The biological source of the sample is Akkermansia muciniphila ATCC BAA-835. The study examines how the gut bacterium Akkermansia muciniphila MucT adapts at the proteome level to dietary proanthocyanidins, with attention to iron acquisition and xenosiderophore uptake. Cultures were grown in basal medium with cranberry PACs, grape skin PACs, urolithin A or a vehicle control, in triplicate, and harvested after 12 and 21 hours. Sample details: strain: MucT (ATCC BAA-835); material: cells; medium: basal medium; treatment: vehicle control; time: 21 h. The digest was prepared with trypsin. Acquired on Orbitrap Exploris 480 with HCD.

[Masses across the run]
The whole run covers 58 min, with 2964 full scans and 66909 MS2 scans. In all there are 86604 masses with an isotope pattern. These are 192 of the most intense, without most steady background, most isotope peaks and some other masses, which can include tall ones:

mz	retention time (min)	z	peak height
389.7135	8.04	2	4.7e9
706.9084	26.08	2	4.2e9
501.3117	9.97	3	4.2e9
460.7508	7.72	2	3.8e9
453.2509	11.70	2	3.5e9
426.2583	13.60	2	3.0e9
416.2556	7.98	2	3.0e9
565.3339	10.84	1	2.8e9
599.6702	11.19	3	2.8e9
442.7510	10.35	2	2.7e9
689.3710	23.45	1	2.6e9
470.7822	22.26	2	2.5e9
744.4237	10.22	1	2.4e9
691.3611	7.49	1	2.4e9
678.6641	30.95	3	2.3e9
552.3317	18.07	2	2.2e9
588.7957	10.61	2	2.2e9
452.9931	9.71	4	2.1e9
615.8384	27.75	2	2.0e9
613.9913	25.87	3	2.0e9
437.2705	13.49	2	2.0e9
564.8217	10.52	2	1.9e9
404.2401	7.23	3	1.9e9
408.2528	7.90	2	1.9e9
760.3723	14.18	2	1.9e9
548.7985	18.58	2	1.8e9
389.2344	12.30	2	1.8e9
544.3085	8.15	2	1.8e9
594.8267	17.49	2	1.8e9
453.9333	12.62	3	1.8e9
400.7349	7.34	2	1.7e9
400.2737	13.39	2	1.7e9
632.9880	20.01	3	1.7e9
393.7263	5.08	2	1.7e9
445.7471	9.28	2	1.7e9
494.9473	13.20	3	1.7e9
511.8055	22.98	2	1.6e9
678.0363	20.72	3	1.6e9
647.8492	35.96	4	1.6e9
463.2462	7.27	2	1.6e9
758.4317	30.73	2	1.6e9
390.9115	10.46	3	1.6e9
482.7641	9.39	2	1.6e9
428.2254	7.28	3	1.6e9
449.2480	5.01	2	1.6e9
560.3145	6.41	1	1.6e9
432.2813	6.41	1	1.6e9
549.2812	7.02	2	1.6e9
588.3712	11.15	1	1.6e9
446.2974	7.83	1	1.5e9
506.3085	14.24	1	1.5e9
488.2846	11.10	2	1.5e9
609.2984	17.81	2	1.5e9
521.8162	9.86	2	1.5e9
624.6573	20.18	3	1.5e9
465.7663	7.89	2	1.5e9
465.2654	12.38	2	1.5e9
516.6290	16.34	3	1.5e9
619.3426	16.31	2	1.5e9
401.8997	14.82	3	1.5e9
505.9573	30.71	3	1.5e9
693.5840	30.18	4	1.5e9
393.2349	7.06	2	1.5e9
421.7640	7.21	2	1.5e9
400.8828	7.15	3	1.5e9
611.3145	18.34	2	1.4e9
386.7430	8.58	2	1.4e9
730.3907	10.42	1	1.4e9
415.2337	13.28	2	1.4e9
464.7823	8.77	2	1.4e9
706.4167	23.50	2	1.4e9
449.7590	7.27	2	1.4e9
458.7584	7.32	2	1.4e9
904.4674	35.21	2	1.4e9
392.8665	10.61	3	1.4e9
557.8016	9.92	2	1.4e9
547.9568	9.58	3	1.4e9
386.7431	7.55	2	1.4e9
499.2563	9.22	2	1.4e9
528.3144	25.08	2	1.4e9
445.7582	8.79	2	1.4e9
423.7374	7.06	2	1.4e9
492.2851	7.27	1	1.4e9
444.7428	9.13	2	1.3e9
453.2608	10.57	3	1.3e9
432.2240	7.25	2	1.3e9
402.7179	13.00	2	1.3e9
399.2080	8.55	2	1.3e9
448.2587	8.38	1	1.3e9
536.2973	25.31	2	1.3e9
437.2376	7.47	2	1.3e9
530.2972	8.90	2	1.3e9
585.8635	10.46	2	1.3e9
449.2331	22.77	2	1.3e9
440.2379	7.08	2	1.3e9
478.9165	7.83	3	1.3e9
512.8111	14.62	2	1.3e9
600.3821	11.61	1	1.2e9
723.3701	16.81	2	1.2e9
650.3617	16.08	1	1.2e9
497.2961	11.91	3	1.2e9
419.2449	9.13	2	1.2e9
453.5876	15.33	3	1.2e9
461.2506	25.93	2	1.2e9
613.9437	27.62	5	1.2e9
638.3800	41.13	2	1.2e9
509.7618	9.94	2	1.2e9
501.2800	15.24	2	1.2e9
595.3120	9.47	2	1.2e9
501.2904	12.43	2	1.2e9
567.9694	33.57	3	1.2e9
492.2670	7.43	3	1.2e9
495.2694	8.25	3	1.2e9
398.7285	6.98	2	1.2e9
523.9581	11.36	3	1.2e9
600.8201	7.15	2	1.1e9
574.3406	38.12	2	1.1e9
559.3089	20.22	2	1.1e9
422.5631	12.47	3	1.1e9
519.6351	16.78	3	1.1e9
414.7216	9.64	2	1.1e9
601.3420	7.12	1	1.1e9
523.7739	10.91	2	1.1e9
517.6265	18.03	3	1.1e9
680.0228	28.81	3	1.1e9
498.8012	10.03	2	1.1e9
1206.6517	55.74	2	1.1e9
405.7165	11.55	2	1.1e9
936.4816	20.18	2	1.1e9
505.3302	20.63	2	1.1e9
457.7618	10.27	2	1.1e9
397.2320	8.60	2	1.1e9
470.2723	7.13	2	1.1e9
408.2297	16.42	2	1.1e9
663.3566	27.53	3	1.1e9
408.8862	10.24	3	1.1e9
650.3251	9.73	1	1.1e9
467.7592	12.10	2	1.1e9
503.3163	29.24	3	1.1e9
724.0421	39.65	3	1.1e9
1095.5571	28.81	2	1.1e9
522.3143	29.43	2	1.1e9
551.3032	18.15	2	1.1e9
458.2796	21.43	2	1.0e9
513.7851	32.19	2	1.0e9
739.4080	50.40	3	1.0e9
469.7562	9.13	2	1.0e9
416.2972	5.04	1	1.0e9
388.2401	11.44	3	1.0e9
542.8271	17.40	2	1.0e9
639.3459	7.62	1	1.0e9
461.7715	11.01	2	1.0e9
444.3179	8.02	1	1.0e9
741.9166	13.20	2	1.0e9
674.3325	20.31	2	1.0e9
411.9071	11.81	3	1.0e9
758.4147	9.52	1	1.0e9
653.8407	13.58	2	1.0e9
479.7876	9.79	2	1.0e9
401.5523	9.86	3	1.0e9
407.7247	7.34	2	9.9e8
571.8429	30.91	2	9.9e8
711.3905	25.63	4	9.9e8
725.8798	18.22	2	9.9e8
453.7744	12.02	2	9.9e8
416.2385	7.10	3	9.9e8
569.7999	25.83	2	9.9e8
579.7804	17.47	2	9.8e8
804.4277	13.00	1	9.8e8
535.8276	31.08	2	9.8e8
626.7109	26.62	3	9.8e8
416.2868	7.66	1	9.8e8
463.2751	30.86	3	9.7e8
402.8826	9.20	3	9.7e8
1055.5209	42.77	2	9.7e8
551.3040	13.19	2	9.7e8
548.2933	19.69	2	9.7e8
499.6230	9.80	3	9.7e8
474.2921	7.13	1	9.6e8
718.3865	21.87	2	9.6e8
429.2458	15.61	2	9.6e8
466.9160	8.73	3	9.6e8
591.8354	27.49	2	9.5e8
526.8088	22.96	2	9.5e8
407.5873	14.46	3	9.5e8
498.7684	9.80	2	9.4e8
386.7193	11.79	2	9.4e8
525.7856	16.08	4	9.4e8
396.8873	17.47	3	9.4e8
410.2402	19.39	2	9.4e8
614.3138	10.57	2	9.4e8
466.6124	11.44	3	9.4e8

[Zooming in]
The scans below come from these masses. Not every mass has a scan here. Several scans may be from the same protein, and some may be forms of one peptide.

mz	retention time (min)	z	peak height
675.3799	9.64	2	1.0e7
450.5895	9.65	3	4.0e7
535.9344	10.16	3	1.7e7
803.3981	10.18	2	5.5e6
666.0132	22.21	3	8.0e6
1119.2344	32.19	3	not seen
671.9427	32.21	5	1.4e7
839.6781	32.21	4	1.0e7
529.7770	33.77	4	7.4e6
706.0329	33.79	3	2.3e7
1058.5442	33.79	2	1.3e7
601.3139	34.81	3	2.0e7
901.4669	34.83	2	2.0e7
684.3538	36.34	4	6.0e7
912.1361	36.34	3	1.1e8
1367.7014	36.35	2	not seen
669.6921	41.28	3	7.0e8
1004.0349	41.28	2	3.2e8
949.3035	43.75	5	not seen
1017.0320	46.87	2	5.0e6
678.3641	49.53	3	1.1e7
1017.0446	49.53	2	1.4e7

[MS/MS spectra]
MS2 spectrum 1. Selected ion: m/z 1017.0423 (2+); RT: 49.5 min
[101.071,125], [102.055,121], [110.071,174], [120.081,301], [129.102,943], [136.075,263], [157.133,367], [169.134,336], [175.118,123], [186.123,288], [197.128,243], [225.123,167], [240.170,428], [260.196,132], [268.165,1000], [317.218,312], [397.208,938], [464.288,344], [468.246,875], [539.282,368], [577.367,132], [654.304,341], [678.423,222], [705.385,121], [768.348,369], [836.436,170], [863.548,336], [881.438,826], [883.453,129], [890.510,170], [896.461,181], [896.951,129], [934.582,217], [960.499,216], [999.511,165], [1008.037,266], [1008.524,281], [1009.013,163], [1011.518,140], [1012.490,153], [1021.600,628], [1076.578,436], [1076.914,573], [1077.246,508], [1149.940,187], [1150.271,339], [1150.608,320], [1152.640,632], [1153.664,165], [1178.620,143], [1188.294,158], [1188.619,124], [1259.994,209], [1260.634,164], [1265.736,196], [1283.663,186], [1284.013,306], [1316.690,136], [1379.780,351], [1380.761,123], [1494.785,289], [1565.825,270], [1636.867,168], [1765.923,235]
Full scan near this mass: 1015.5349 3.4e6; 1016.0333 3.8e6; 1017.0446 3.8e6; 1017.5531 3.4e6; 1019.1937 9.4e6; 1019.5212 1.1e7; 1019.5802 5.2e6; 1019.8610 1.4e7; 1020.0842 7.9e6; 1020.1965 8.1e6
Peptide matches:
- (+26)-LQEAADNLMSAGKTLFGKI, very likely
Explained peaks: imm(Q) (101.071), imm(E) (102.055), imm(F) (120.081), internal-GK (186.123), a2 (240.170), y2 (260.196), b2 (268.165), y3 (317.218), b3 (397.208), y4 (464.288), b4 (468.246), b5 (539.282), y5 (577.367), b6 (654.304), y6 (678.423), b7 (768.348), y8 (863.548), b8 (881.438), y17++ (883.453), y9 (934.582), prec-H2O++ (1008.037), prec-NH3++ (1008.524), b9 (1012.490), y10 (1021.600), y11 (1152.640), y12 (1265.736), y13 (1379.780), y14 (1494.785), y15 (1565.825), y16 (1636.867), y17 (1765.923)

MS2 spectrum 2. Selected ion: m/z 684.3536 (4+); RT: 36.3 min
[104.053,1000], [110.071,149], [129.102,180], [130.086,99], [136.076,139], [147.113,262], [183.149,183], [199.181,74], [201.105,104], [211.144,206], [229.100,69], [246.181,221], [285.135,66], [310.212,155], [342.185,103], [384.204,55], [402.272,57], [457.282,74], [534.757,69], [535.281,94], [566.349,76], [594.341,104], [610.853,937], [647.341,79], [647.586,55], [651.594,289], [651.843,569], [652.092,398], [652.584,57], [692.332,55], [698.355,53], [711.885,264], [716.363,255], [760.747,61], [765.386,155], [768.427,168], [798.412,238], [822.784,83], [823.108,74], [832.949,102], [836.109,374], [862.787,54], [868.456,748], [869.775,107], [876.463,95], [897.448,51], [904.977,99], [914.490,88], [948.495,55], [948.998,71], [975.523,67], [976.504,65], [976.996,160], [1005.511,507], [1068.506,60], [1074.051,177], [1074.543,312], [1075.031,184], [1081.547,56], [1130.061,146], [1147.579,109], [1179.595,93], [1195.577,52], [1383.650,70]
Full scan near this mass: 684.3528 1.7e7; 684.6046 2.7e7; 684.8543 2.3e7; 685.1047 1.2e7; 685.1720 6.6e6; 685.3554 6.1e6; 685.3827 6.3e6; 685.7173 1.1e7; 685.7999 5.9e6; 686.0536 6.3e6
Peptide matches:
- MPLVFHGGSGSELSDIREAVSYGVVK, near certain
Explained peaks: imm(M) (104.053), imm(H) (110.071), y1-H2O (129.102), y1-NH3 (130.086), imm(Y) (136.076), y1 (147.113), internal-PL-CO (183.149), a2 (201.105), internal-PL (211.144), b2 (229.100), y2 (246.181), internal-FH (285.135), internal-PLV (310.212), b3 (342.185), internal-VFH (384.204), y4 (402.272), internal-PLVF (457.282), internal-PLVFH (594.341), y11++ (610.853), y25++++ (651.594), y25++++ iso1 (651.843), y25++++ iso2 (652.092), y13++ (711.885), y21+++ (716.363), y22+++ (765.386), y14++ (768.427), y23+++ (798.412), y15++ (832.949), y24+++ (836.109), y25+++ (868.456), y16++ (876.463), y17++ (904.977), y18++ (948.495), y18++ iso1 (948.998), y19++ (976.996), y20++ (1005.511), y21++ (1074.051), y22++ (1147.579), b23++ (1195.577)

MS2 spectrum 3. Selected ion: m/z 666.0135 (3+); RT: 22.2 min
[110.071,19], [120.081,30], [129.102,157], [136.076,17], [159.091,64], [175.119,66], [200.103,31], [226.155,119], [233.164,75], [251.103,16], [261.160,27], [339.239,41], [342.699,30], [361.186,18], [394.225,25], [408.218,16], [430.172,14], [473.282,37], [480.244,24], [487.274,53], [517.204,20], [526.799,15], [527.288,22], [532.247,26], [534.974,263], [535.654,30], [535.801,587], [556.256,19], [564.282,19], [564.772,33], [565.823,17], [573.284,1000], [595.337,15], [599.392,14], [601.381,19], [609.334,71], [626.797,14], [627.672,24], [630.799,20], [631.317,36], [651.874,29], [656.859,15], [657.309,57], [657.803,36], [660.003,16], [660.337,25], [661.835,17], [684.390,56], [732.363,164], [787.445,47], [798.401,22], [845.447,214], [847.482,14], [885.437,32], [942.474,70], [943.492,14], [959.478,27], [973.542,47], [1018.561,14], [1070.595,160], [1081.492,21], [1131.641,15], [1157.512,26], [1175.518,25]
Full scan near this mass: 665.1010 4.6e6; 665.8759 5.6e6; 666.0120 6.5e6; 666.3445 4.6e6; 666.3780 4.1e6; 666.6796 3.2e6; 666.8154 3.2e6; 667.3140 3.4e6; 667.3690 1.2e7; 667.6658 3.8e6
Peptide matches:
- DYDPRSYLAKGEKGVAAR, very likely
Explained peaks: imm(Y) (136.076), y1 (175.119), a2 (251.103), y8++ (394.225), y5 (473.282), b9-H2O++ (532.247), y15+++ (534.974), y6 (601.381), y17+++ (627.672), prec-H2O+++ (660.003), prec-NH3+++ (660.337), y8 (787.445), b9 (1081.492)
Probably mixed in: LFPKITVNNER, charge 2, m/z 665.88; its peaks: b2 (261.160), b5 (599.392), y5 (631.317), y6 (732.363), y7 (845.447), y8 (973.542), y9 (1070.595)

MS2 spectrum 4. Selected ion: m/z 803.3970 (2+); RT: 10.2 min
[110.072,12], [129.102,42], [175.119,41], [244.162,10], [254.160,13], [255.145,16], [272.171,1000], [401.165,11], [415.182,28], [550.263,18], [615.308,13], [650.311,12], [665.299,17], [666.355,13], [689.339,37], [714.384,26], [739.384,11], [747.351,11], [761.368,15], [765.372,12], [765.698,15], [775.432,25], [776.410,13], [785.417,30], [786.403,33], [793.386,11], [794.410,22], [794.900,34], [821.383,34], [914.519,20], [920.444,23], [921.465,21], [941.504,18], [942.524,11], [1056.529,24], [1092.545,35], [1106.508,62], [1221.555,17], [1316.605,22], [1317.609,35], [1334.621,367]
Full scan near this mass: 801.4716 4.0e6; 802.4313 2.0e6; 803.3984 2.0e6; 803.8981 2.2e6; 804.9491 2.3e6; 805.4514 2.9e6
Peptide matches:
- IDGEVGNKKDYDPR, near certain
Explained peaks: y1 (175.119), y2-H2O (254.160), y2-NH3 (255.145), y2 (272.171), internal-DGEV (401.165), b4 (415.182), y4 (550.263), y12++ (689.339), y6 (793.386), b9 (941.504), b10 (1056.529), y9 (1092.545), b12-H2O (1316.605), b12-NH3 (1317.609), b12 (1334.621)

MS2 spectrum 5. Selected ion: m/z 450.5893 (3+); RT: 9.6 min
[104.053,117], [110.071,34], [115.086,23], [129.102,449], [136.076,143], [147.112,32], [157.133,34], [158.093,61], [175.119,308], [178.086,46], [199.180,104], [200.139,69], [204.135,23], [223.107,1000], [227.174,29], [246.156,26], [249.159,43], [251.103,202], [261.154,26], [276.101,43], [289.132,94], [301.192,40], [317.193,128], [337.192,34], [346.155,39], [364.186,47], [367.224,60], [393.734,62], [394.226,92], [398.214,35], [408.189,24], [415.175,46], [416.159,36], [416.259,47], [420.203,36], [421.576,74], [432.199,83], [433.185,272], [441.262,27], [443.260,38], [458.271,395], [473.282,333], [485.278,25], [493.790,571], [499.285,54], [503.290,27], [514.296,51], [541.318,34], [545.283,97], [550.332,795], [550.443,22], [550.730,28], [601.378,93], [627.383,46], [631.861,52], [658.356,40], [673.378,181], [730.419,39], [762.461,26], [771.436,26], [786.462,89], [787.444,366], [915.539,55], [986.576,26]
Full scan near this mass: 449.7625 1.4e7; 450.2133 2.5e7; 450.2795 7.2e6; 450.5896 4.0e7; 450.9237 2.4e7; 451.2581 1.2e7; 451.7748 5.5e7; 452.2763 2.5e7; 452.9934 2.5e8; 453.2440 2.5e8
Compared with scan 3, the neutral mass is about 646.27 Da lighter. Shared peaks include that scan's y1, y5, y6, y8 and y8++.
Peptide matches:
- SYLAKGEKGVAAR, near certain
Explained peaks: imm(Y) (136.076), y1-NH3 (158.093), y1 (175.119), internal-AK (200.139), a2 (223.107), y2 (246.156), b2 (251.103), y6++ (301.192), y3 (317.193), b3 (364.186), y11+++ (367.224), y8++ (394.226), y4 (416.259), y12+++ (421.576), internal-KGEK (443.260), y9++ (458.271), y5 (473.282), y10-NH3++ (485.278), y10++ (493.790), y11++ (550.332), y6 (601.378), y12++ (631.861), y7 (730.419), y8 (787.444), y9 (915.539), y10 (986.576)

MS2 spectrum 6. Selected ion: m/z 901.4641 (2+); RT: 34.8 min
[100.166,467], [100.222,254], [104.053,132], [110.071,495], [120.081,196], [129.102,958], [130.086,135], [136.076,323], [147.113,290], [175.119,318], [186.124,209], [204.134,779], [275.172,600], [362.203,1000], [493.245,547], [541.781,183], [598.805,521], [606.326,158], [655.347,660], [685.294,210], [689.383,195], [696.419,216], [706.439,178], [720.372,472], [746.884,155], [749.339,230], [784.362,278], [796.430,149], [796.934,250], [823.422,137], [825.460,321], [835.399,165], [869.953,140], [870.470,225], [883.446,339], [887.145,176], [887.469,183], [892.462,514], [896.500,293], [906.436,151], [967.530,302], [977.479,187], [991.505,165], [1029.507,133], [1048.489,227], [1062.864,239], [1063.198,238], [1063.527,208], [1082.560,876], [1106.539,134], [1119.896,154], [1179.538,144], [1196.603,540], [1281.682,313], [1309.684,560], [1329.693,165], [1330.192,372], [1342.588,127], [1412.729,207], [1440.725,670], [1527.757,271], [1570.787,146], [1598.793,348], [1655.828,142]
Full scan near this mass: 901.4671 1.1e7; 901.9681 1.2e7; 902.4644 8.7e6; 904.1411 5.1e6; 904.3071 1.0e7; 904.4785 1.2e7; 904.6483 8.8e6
Peptide matches:
- GVAARLQEAADNLMSAGK, near certain
Explained peaks: imm(M) (104.053), a2 (129.102), y1-NH3 (130.086), y1 (147.113), y2-H2O (186.124), y2 (204.134), y3 (275.172), y4 (362.203), y5 (493.245), b11++ (541.781), b12++ (598.805), y6 (606.326), b13++ (655.347), b7 (696.419), y7 (720.372), y16++ (823.422), b8 (825.460), y8 (835.399), prec-H2O++ (892.462), b9 (896.500), y9 (906.436), b10 (967.530), y10 (977.479), b11 (1082.560), b12 (1196.603), b13 (1309.684), a14 (1412.729), b14 (1440.725), b15 (1527.757), b16 (1598.793), b17 (1655.828)

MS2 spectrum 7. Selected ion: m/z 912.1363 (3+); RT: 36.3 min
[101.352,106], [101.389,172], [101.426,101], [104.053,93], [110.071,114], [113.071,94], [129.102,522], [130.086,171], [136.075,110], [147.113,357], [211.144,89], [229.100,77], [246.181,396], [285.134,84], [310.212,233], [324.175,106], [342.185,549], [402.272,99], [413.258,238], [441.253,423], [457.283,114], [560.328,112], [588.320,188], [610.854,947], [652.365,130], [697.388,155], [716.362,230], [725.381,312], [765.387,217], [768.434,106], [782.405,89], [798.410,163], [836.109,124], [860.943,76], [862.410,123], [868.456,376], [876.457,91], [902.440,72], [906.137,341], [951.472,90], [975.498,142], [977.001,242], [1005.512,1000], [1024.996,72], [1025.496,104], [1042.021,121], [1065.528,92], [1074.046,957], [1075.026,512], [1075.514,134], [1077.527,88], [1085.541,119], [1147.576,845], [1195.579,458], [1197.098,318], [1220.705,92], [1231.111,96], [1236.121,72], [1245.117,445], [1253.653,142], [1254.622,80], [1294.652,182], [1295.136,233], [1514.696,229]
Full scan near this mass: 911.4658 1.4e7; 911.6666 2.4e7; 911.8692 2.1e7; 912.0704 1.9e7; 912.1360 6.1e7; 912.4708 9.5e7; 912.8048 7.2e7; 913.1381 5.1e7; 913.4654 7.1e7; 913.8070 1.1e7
Same neutral mass as scan 2, at another charge and at about the same time. The peaks in common include that scan's y16++, y19++, y20++, y21++, y22++, y23+++, y24+++ and y25+++.
Peptide matches:
- MPLVFHGGSGSELSDIREAVSYGVVK, near certain
Explained peaks: imm(M) (104.053), imm(H) (110.071), y1-H2O (129.102), y1-NH3 (130.086), imm(Y) (136.075), y1 (147.113), internal-PL (211.144), b2 (229.100), y2 (246.181), internal-FH (285.134), internal-PLV (310.212), b3-H2O (324.175), b3 (342.185), y4 (402.272), a4 (413.258), b4 (441.253), internal-PLVF (457.283), a5 (560.328), b5 (588.320), y11++ (610.854), y6 (652.365), a6 (697.388), b6 (725.381), y14++ (768.434), b7 (782.405), y23+++ (798.410), y24+++ (836.109), y25+++ (868.456), y16++ (876.457), prec-H2O+++ (906.137), y19++ (977.001), y20++ (1005.512), b20++ (1042.021), y21-NH3++ (1065.528), y21++ (1074.046), b21++ (1085.541), y22++ (1147.576), b23++ (1195.579), y23++ (1197.098), y11 (1220.705), b24++ (1245.117), y24++ (1253.653), b25++ (1294.652), b15 (1514.696)

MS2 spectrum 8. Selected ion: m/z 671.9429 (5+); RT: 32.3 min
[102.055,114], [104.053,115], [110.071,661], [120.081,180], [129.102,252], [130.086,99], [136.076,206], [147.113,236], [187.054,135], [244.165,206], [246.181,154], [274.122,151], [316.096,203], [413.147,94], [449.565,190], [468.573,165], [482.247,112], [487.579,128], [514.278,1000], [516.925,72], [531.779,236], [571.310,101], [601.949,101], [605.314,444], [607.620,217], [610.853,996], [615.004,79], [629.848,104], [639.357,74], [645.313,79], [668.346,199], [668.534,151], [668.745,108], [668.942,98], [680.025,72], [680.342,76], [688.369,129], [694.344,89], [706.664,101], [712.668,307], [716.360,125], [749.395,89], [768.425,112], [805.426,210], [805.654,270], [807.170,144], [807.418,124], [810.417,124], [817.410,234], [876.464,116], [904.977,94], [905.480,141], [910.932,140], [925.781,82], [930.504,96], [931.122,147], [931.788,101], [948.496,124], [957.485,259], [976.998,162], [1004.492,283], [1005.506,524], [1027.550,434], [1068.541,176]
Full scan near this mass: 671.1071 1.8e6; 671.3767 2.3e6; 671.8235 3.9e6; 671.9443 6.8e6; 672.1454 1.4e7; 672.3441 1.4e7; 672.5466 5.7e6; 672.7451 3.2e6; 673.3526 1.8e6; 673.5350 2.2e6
Relative to scan 7, this peptide measures about 621.29 Da heavier. The peaks in common include that scan's y1, y2, y11++, y14++, y16++, y19++ and y20++.
Peptide matches:
- HGEAARMPLVFHGGSGSELSDIREAVSYGVVK, very likely
Explained peaks: imm(E) (102.055), imm(M) (104.053), imm(H) (110.071), imm(F) (120.081), y1-H2O (129.102), y1-NH3 (130.086), imm(Y) (136.076), y1 (147.113), y2 (246.181), b12+++ (449.565), b13+++ (468.573), b9++ (482.247), b14+++ (487.579), b10++ (531.779), b11++ (605.314), b18+++ (607.620), y11++ (610.853), b19+++ (645.313), prec-H2O^5 (668.346), prec-NH3^5 (668.534), b21+++ (712.668), y21+++ (716.360), y14++ (768.425), y16++ (876.464), y17++ (904.977), y17++ iso1 (905.480), b18++ (910.932), b27+++ (931.122), y18++ (948.496), y19++ (976.998), b29+++ (1004.492), y20++ (1005.506)

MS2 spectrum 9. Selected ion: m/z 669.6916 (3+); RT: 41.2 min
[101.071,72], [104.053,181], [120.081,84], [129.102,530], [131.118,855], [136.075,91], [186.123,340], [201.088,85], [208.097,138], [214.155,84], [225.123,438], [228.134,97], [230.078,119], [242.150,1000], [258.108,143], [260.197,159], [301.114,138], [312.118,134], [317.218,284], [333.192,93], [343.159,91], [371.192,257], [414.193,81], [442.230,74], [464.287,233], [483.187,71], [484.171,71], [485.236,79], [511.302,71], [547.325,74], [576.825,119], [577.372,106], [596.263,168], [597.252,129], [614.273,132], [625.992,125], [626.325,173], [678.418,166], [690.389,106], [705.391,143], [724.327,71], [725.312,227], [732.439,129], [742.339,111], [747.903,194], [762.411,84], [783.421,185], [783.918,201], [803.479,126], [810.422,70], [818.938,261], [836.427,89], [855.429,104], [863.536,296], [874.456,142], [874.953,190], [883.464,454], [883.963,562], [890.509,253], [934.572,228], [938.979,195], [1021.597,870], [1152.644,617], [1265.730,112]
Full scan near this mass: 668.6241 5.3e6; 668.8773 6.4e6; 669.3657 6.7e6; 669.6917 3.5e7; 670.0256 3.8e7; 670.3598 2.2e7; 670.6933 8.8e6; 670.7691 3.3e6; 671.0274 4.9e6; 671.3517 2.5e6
Relative to scan 1, the neutral mass is about 26.02 Da lighter. The peaks in common include that scan's y5, y6, y8, y9, y10, y11, y12 and y17++. Moved by the same mass: scan 1's b2 to 242.150, b3 to 371.192, b4 to 442.230, b7 to 742.339, b8 to 855.429.
Peptide matches:
- LQEAADNLMSAGKTLFGKI, near certain
Explained peaks: imm(Q) (101.071), imm(M) (104.053), imm(F) (120.081), internal-GK (186.123), internal-EA (201.088), a2 (214.155), b2-NH3 (225.123), internal-NL (228.134), internal-DN (230.078), b2 (242.150), internal-QE (258.108), y2 (260.197), internal-ADN (301.114), y3 (317.218), internal-FGK (333.192), internal-DNL (343.159), b3 (371.192), b4 (442.230), y4 (464.287), y10++ (511.302), y11++ (576.825), y5 (577.372), y6 (678.418), y13++ (690.389), b7-H2O (724.327), b7-NH3 (725.312), b7 (742.339), y14++ (747.903), y15++ (783.421), y15++ iso1 (783.918), y16-NH3++ (810.422), y16++ (818.938), b8 (855.429), y8 (863.536), y17-H2O++ (874.456), y17-NH3++ (874.953), y17++ (883.464), y17++ iso1 (883.963), y9 (934.572), y18-NH3++ (938.979), y10 (1021.597), y11 (1152.644), y12 (1265.730)

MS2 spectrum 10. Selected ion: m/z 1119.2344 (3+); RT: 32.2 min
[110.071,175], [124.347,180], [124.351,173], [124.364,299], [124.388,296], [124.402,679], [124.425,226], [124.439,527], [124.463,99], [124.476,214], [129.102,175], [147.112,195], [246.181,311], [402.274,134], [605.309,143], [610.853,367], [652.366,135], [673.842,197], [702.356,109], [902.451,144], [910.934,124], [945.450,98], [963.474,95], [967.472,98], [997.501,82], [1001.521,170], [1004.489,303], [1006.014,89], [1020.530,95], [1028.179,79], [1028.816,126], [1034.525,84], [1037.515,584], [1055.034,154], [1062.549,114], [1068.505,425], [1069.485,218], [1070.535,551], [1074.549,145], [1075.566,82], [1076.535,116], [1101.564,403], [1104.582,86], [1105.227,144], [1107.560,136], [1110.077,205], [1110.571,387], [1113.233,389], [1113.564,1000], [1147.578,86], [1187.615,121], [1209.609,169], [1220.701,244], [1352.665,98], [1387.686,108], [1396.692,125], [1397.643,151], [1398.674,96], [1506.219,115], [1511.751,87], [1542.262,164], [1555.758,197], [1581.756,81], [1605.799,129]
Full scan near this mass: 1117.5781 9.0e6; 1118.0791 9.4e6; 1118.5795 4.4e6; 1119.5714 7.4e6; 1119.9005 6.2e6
The same neutral mass as scan 8, at another charge and at about the same time. Recurring here: scan 8's b11++, b18++, y1, y2 and y11++.
Peptide matches:
- HGEAARMPLVFHGGSGSELSDIREAVSYGVVK, very likely
Explained peaks: imm(H) (110.071), y1-H2O (129.102), y1 (147.112), y2 (246.181), y4 (402.274), b11++ (605.309), y11++ (610.853), y6 (652.366), b12++ (673.842), b13++ (702.356), b18++ (910.934), b9 (963.474), b19++ (967.472), b10 (1062.549), b21++ (1068.505), prec-H2O+++ (1113.233), prec-NH3+++ (1113.564), y22++ (1147.578), b11 (1209.609), y11 (1220.701), b26++ (1352.665), b27-NH3++ (1387.686), b29++ (1506.219), b30++ (1555.758)

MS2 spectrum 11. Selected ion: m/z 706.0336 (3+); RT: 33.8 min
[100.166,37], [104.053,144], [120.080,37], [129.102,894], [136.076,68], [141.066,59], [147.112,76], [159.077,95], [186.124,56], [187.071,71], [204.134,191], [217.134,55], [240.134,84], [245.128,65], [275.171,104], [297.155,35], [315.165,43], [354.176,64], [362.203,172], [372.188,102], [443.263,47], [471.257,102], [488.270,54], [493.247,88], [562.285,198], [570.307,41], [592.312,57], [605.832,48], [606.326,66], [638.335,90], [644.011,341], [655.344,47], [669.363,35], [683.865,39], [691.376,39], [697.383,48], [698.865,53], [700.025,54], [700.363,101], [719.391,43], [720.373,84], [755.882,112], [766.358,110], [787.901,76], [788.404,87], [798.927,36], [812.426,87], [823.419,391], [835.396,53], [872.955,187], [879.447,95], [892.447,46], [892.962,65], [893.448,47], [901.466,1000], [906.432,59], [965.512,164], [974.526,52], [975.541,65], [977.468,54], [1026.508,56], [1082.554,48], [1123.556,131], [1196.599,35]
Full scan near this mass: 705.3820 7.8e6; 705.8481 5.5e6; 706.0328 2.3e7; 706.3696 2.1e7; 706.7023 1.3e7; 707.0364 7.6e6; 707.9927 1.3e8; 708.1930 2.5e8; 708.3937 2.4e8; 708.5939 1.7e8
Against scan 6, the neutral mass is about 314.17 Da heavier. The peaks in common include scan 6's y4, y5, y6, y7, y8, y9, y10 and y16++. Shifted by that mass, divided by the ion's charge: scan 6's b11++ to 698.865 (b14++ here), b12++ to 755.882 (b15++ here), b13++ to 812.426 (b16++ here).
Peptide matches:
- GEKGVAARLQEAADNLMSAGK, near certain
Explained peaks: imm(M) (104.053), y1-H2O (129.102), y1 (147.112), a2 (159.077), y2-H2O (186.124), b2 (187.071), y2 (204.134), y3 (275.171), b3-H2O (297.155), b3 (315.165), b4-H2O (354.176), y4 (362.203), b4 (372.188), a5 (443.263), b5 (471.257), y5 (493.247), b11++ (570.307), b12++ (605.832), y6 (606.326), y19+++ (644.011), b14++ (698.865), prec-H2O+++ (700.025), prec-NH3+++ (700.363), y7 (720.373), b15++ (755.882), y15++ (787.901), y15++ iso1 (788.404), b16++ (812.426), y16++ (823.419), y8 (835.396), y17++ (872.955), y18++ (901.466), y9 (906.432), y19++ (965.512), y10 (977.468)

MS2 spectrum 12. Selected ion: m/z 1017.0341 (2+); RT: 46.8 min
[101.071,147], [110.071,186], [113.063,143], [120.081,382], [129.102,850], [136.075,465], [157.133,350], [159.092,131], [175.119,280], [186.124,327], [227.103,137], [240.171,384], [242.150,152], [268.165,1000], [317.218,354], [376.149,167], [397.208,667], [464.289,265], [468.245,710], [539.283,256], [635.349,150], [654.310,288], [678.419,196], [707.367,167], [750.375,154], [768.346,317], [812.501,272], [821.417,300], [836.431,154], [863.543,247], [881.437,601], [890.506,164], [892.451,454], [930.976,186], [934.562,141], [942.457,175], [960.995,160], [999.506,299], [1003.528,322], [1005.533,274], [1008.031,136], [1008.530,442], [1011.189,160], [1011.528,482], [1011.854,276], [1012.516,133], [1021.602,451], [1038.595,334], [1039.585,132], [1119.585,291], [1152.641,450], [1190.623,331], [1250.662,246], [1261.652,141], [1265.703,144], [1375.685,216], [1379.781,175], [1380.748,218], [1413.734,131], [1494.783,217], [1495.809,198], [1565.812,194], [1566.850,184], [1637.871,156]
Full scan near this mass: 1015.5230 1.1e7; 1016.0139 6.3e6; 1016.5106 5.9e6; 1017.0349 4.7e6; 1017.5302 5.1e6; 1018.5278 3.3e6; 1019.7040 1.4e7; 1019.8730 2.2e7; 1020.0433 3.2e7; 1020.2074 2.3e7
Same precursor as scan 1, but 3 min earlier. Recurring here: scan 1's y6, y8, y9, y10, y11, y13, y14 and y15.
Peptide matches:
- (+26)-LQEAADNLMSAGKTLFGKI, very likely
Explained peaks: imm(Q) (101.071), imm(F) (120.081), internal-GK (186.124), a2 (240.171), b2 (268.165), y3 (317.218), b3 (397.208), y4 (464.289), b4 (468.245), b5 (539.283), b6 (654.310), y6 (678.419), b7 (768.346), y8 (863.543), b8 (881.437), y9 (934.562), prec-H2O++ (1008.031), prec-NH3++ (1008.530), y10 (1021.602), y11 (1152.641), y13 (1379.781), y14 (1494.783), y15 (1565.812)

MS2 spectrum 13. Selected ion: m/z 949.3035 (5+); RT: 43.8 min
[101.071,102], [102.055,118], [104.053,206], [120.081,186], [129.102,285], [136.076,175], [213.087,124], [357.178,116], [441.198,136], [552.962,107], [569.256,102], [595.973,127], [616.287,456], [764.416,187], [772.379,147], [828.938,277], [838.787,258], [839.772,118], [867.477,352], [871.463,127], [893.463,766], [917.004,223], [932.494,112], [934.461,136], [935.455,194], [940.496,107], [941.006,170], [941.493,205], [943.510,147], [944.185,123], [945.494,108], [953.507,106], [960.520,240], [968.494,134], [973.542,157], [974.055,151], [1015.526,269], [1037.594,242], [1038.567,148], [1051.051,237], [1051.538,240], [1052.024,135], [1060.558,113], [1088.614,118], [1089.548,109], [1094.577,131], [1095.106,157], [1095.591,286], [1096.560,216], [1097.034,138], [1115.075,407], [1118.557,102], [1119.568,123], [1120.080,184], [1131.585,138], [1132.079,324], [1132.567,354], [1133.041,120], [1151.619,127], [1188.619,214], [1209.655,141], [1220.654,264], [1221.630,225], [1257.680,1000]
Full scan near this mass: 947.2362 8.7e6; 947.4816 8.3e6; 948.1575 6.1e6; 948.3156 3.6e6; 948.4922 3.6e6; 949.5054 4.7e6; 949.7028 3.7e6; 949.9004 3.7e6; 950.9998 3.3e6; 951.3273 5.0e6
Peptide matches: unassigned

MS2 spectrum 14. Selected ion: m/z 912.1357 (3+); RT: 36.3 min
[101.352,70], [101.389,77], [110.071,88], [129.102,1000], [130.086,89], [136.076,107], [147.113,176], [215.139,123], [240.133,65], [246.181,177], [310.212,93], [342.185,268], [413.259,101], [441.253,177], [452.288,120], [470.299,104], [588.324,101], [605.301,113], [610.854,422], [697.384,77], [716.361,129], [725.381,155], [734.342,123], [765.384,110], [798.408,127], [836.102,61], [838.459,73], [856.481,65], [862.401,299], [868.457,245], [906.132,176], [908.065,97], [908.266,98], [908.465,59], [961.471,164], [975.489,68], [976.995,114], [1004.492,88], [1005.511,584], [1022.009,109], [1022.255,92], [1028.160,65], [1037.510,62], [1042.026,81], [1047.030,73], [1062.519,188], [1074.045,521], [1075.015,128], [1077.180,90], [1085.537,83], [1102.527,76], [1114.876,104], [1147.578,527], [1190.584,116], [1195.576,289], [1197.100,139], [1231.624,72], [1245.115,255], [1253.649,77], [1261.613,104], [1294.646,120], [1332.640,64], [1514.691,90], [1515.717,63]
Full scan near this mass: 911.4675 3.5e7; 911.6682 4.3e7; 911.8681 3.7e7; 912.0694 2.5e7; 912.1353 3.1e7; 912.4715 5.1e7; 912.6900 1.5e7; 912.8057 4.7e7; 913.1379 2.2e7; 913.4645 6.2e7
Same neutral mass as scan 2, at another charge and at about the same time. Shared peaks include that scan's y11++, y19++, y20++, y21++, y22++, y23+++, y24+++ and y25+++.
Peptide matches:
- MPLVFHGGSGSELSDIREAVSYGVVK, very likely
Explained peaks: imm(H) (110.071), y1-H2O (129.102), y1-NH3 (130.086), imm(Y) (136.076), y1 (147.113), y2 (246.181), internal-PLV (310.212), b3 (342.185), a4 (413.259), b4 (441.253), b5 (588.324), y11++ (610.854), a6 (697.384), b6 (725.381), y23+++ (798.408), y24+++ (836.102), y25+++ (868.457), prec-H2O+++ (906.132), y19++ (976.995), y20++ (1005.511), b20++ (1042.026), y21++ (1074.045), b21++ (1085.537), y22++ (1147.578), b23++ (1195.576), y23++ (1197.100), b24++ (1245.115), y24++ (1253.649), b25++ (1294.646), b15 (1514.691)

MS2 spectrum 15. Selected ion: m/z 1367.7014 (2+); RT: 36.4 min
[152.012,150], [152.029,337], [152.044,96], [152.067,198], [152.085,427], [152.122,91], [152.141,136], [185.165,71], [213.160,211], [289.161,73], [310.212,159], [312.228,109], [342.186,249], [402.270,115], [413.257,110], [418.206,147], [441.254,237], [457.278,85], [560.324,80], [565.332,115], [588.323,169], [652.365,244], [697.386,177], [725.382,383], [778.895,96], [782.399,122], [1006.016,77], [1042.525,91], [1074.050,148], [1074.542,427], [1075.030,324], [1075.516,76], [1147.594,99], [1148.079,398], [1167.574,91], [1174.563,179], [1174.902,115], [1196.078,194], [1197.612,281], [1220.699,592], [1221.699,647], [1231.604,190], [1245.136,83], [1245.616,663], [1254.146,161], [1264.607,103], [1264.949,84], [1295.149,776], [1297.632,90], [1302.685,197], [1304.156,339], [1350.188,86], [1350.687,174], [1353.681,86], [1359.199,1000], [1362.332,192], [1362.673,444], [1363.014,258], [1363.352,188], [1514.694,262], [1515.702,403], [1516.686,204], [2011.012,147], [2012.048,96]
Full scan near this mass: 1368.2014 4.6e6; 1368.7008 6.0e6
Same neutral mass as scan 7, at another charge and at about the same time. The peaks in common include scan 7's b6, b7, b15, y4, y6, y11, y21++ and y22++.
Peptide matches:
- MPLVFHGGSGSELSDIREAVSYGVVK, very likely
Explained peaks: internal-PLV (310.212), b3 (342.186), y4 (402.270), a4 (413.257), b4 (441.254), internal-PLVF (457.278), a5 (560.324), y5 (565.332), b5 (588.323), y6 (652.365), a6 (697.386), b6 (725.382), b7 (782.399), y21++ (1074.050), y22++ (1147.594), y11 (1220.699), y11 iso1 (1221.699), y24-NH3++ (1245.136), prec-NH3++ (1359.199), b15 (1514.694), b15 iso1 (1515.702)

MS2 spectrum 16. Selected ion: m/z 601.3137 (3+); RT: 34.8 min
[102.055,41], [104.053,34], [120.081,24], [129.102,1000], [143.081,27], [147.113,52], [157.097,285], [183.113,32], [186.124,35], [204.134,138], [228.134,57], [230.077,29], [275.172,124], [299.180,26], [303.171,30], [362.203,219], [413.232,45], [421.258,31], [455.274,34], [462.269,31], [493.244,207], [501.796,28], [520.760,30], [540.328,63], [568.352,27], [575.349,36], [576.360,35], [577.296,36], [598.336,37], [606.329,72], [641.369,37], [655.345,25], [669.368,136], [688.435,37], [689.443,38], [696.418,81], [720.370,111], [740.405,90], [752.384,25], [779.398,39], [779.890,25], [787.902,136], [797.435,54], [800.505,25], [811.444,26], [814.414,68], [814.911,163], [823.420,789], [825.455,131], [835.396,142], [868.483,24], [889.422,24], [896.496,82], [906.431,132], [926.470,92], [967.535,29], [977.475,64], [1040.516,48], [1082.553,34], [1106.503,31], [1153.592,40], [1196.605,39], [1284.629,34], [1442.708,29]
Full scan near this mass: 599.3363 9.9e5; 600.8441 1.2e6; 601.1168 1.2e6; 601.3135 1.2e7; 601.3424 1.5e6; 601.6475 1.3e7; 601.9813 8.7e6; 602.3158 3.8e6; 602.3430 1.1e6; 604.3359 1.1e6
Same neutral mass as scan 6, in a different charge state and at about the same time. Shared peaks include that scan's y4, y5, y6, y7, y8, y9, y10 and y16++.
Peptide matches:
- GVAARLQEAADNLMSAGK, near certain
Explained peaks: imm(E) (102.055), imm(M) (104.053), a2 (129.102), internal-AA (143.081), y1 (147.113), b2 (157.097), y2-H2O (186.124), y2 (204.134), b3 (228.134), internal-DN (230.077), y3 (275.172), internal-AAR (299.180), y4 (362.203), b8++ (413.232), b5 (455.274), y5 (493.244), b6 (568.352), y6 (606.329), b13++ (655.345), b7 (696.418), y7 (720.370), y14++ (752.384), y15-NH3++ (779.398), y15++ (787.902), y16-H2O++ (814.414), y16-NH3++ (814.911), y16++ (823.420), b8 (825.455), y8 (835.396), b9 (896.496), y9 (906.431), b10 (967.535), y10 (977.475), b11 (1082.553), y11 (1106.503), b12 (1196.605)

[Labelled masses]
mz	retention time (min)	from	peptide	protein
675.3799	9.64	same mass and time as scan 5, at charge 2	SYLAKGEKGVAAR	Fructose-bisphosphate aldolase (B2UQ23)
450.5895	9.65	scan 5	SYLAKGEKGVAAR	Fructose-bisphosphate aldolase (B2UQ23)
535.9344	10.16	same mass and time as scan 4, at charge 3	IDGEVGNKKDYDPR	Fructose-bisphosphate aldolase (B2UQ23)
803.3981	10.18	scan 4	IDGEVGNKKDYDPR	Fructose-bisphosphate aldolase (B2UQ23)
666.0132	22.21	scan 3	DYDPRSYLAKGEKGVAAR	Fructose-bisphosphate aldolase (B2UQ23)
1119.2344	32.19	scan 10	HGEAARMPLVFHGGSGSELSDIREAVSYGVVK	Fructose-bisphosphate aldolase (B2UQ23)
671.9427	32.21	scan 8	HGEAARMPLVFHGGSGSELSDIREAVSYGVVK	Fructose-bisphosphate aldolase (B2UQ23)
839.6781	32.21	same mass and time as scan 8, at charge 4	HGEAARMPLVFHGGSGSELSDIREAVSYGVVK	Fructose-bisphosphate aldolase (B2UQ23)
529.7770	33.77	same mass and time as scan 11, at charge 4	GEKGVAARLQEAADNLMSAGK	Fructose-bisphosphate aldolase (B2UQ23)
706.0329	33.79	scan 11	GEKGVAARLQEAADNLMSAGK	Fructose-bisphosphate aldolase (B2UQ23)
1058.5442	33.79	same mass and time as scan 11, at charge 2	GEKGVAARLQEAADNLMSAGK	Fructose-bisphosphate aldolase (B2UQ23)
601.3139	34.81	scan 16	GVAARLQEAADNLMSAGK	Fructose-bisphosphate aldolase (B2UQ23)
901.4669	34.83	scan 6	GVAARLQEAADNLMSAGK	Fructose-bisphosphate aldolase (B2UQ23)
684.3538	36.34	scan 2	MPLVFHGGSGSELSDIREAVSYGVVK	Fructose-bisphosphate aldolase (B2UQ23)
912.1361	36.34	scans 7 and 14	MPLVFHGGSGSELSDIREAVSYGVVK	Fructose-bisphosphate aldolase (B2UQ23)
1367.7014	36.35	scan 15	MPLVFHGGSGSELSDIREAVSYGVVK	Fructose-bisphosphate aldolase (B2UQ23)
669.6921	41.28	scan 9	LQEAADNLMSAGKTLFGKI	Fructose-bisphosphate aldolase (B2UQ23)
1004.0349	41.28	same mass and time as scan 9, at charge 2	LQEAADNLMSAGKTLFGKI	Fructose-bisphosphate aldolase (B2UQ23)
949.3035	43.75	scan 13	no label	-
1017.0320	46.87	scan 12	(+26)-LQEAADNLMSAGKTLFGKI	Fructose-bisphosphate aldolase (B2UQ23)
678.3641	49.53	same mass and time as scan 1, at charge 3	(+26)-LQEAADNLMSAGKTLFGKI	Fructose-bisphosphate aldolase (B2UQ23)
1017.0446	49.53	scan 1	(+26)-LQEAADNLMSAGKTLFGKI	Fructose-bisphosphate aldolase (B2UQ23)

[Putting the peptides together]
- Scans 1, 2, 3, 4, 5, 6, 7, 8, 9, 10, 11, 12, 14, 15 and 16: 8 peptides of Fructose-bisphosphate aldolase (Amuc_0721, B2UQ23). These scans cover residues 238-269 and 298-343 of its 343 residues.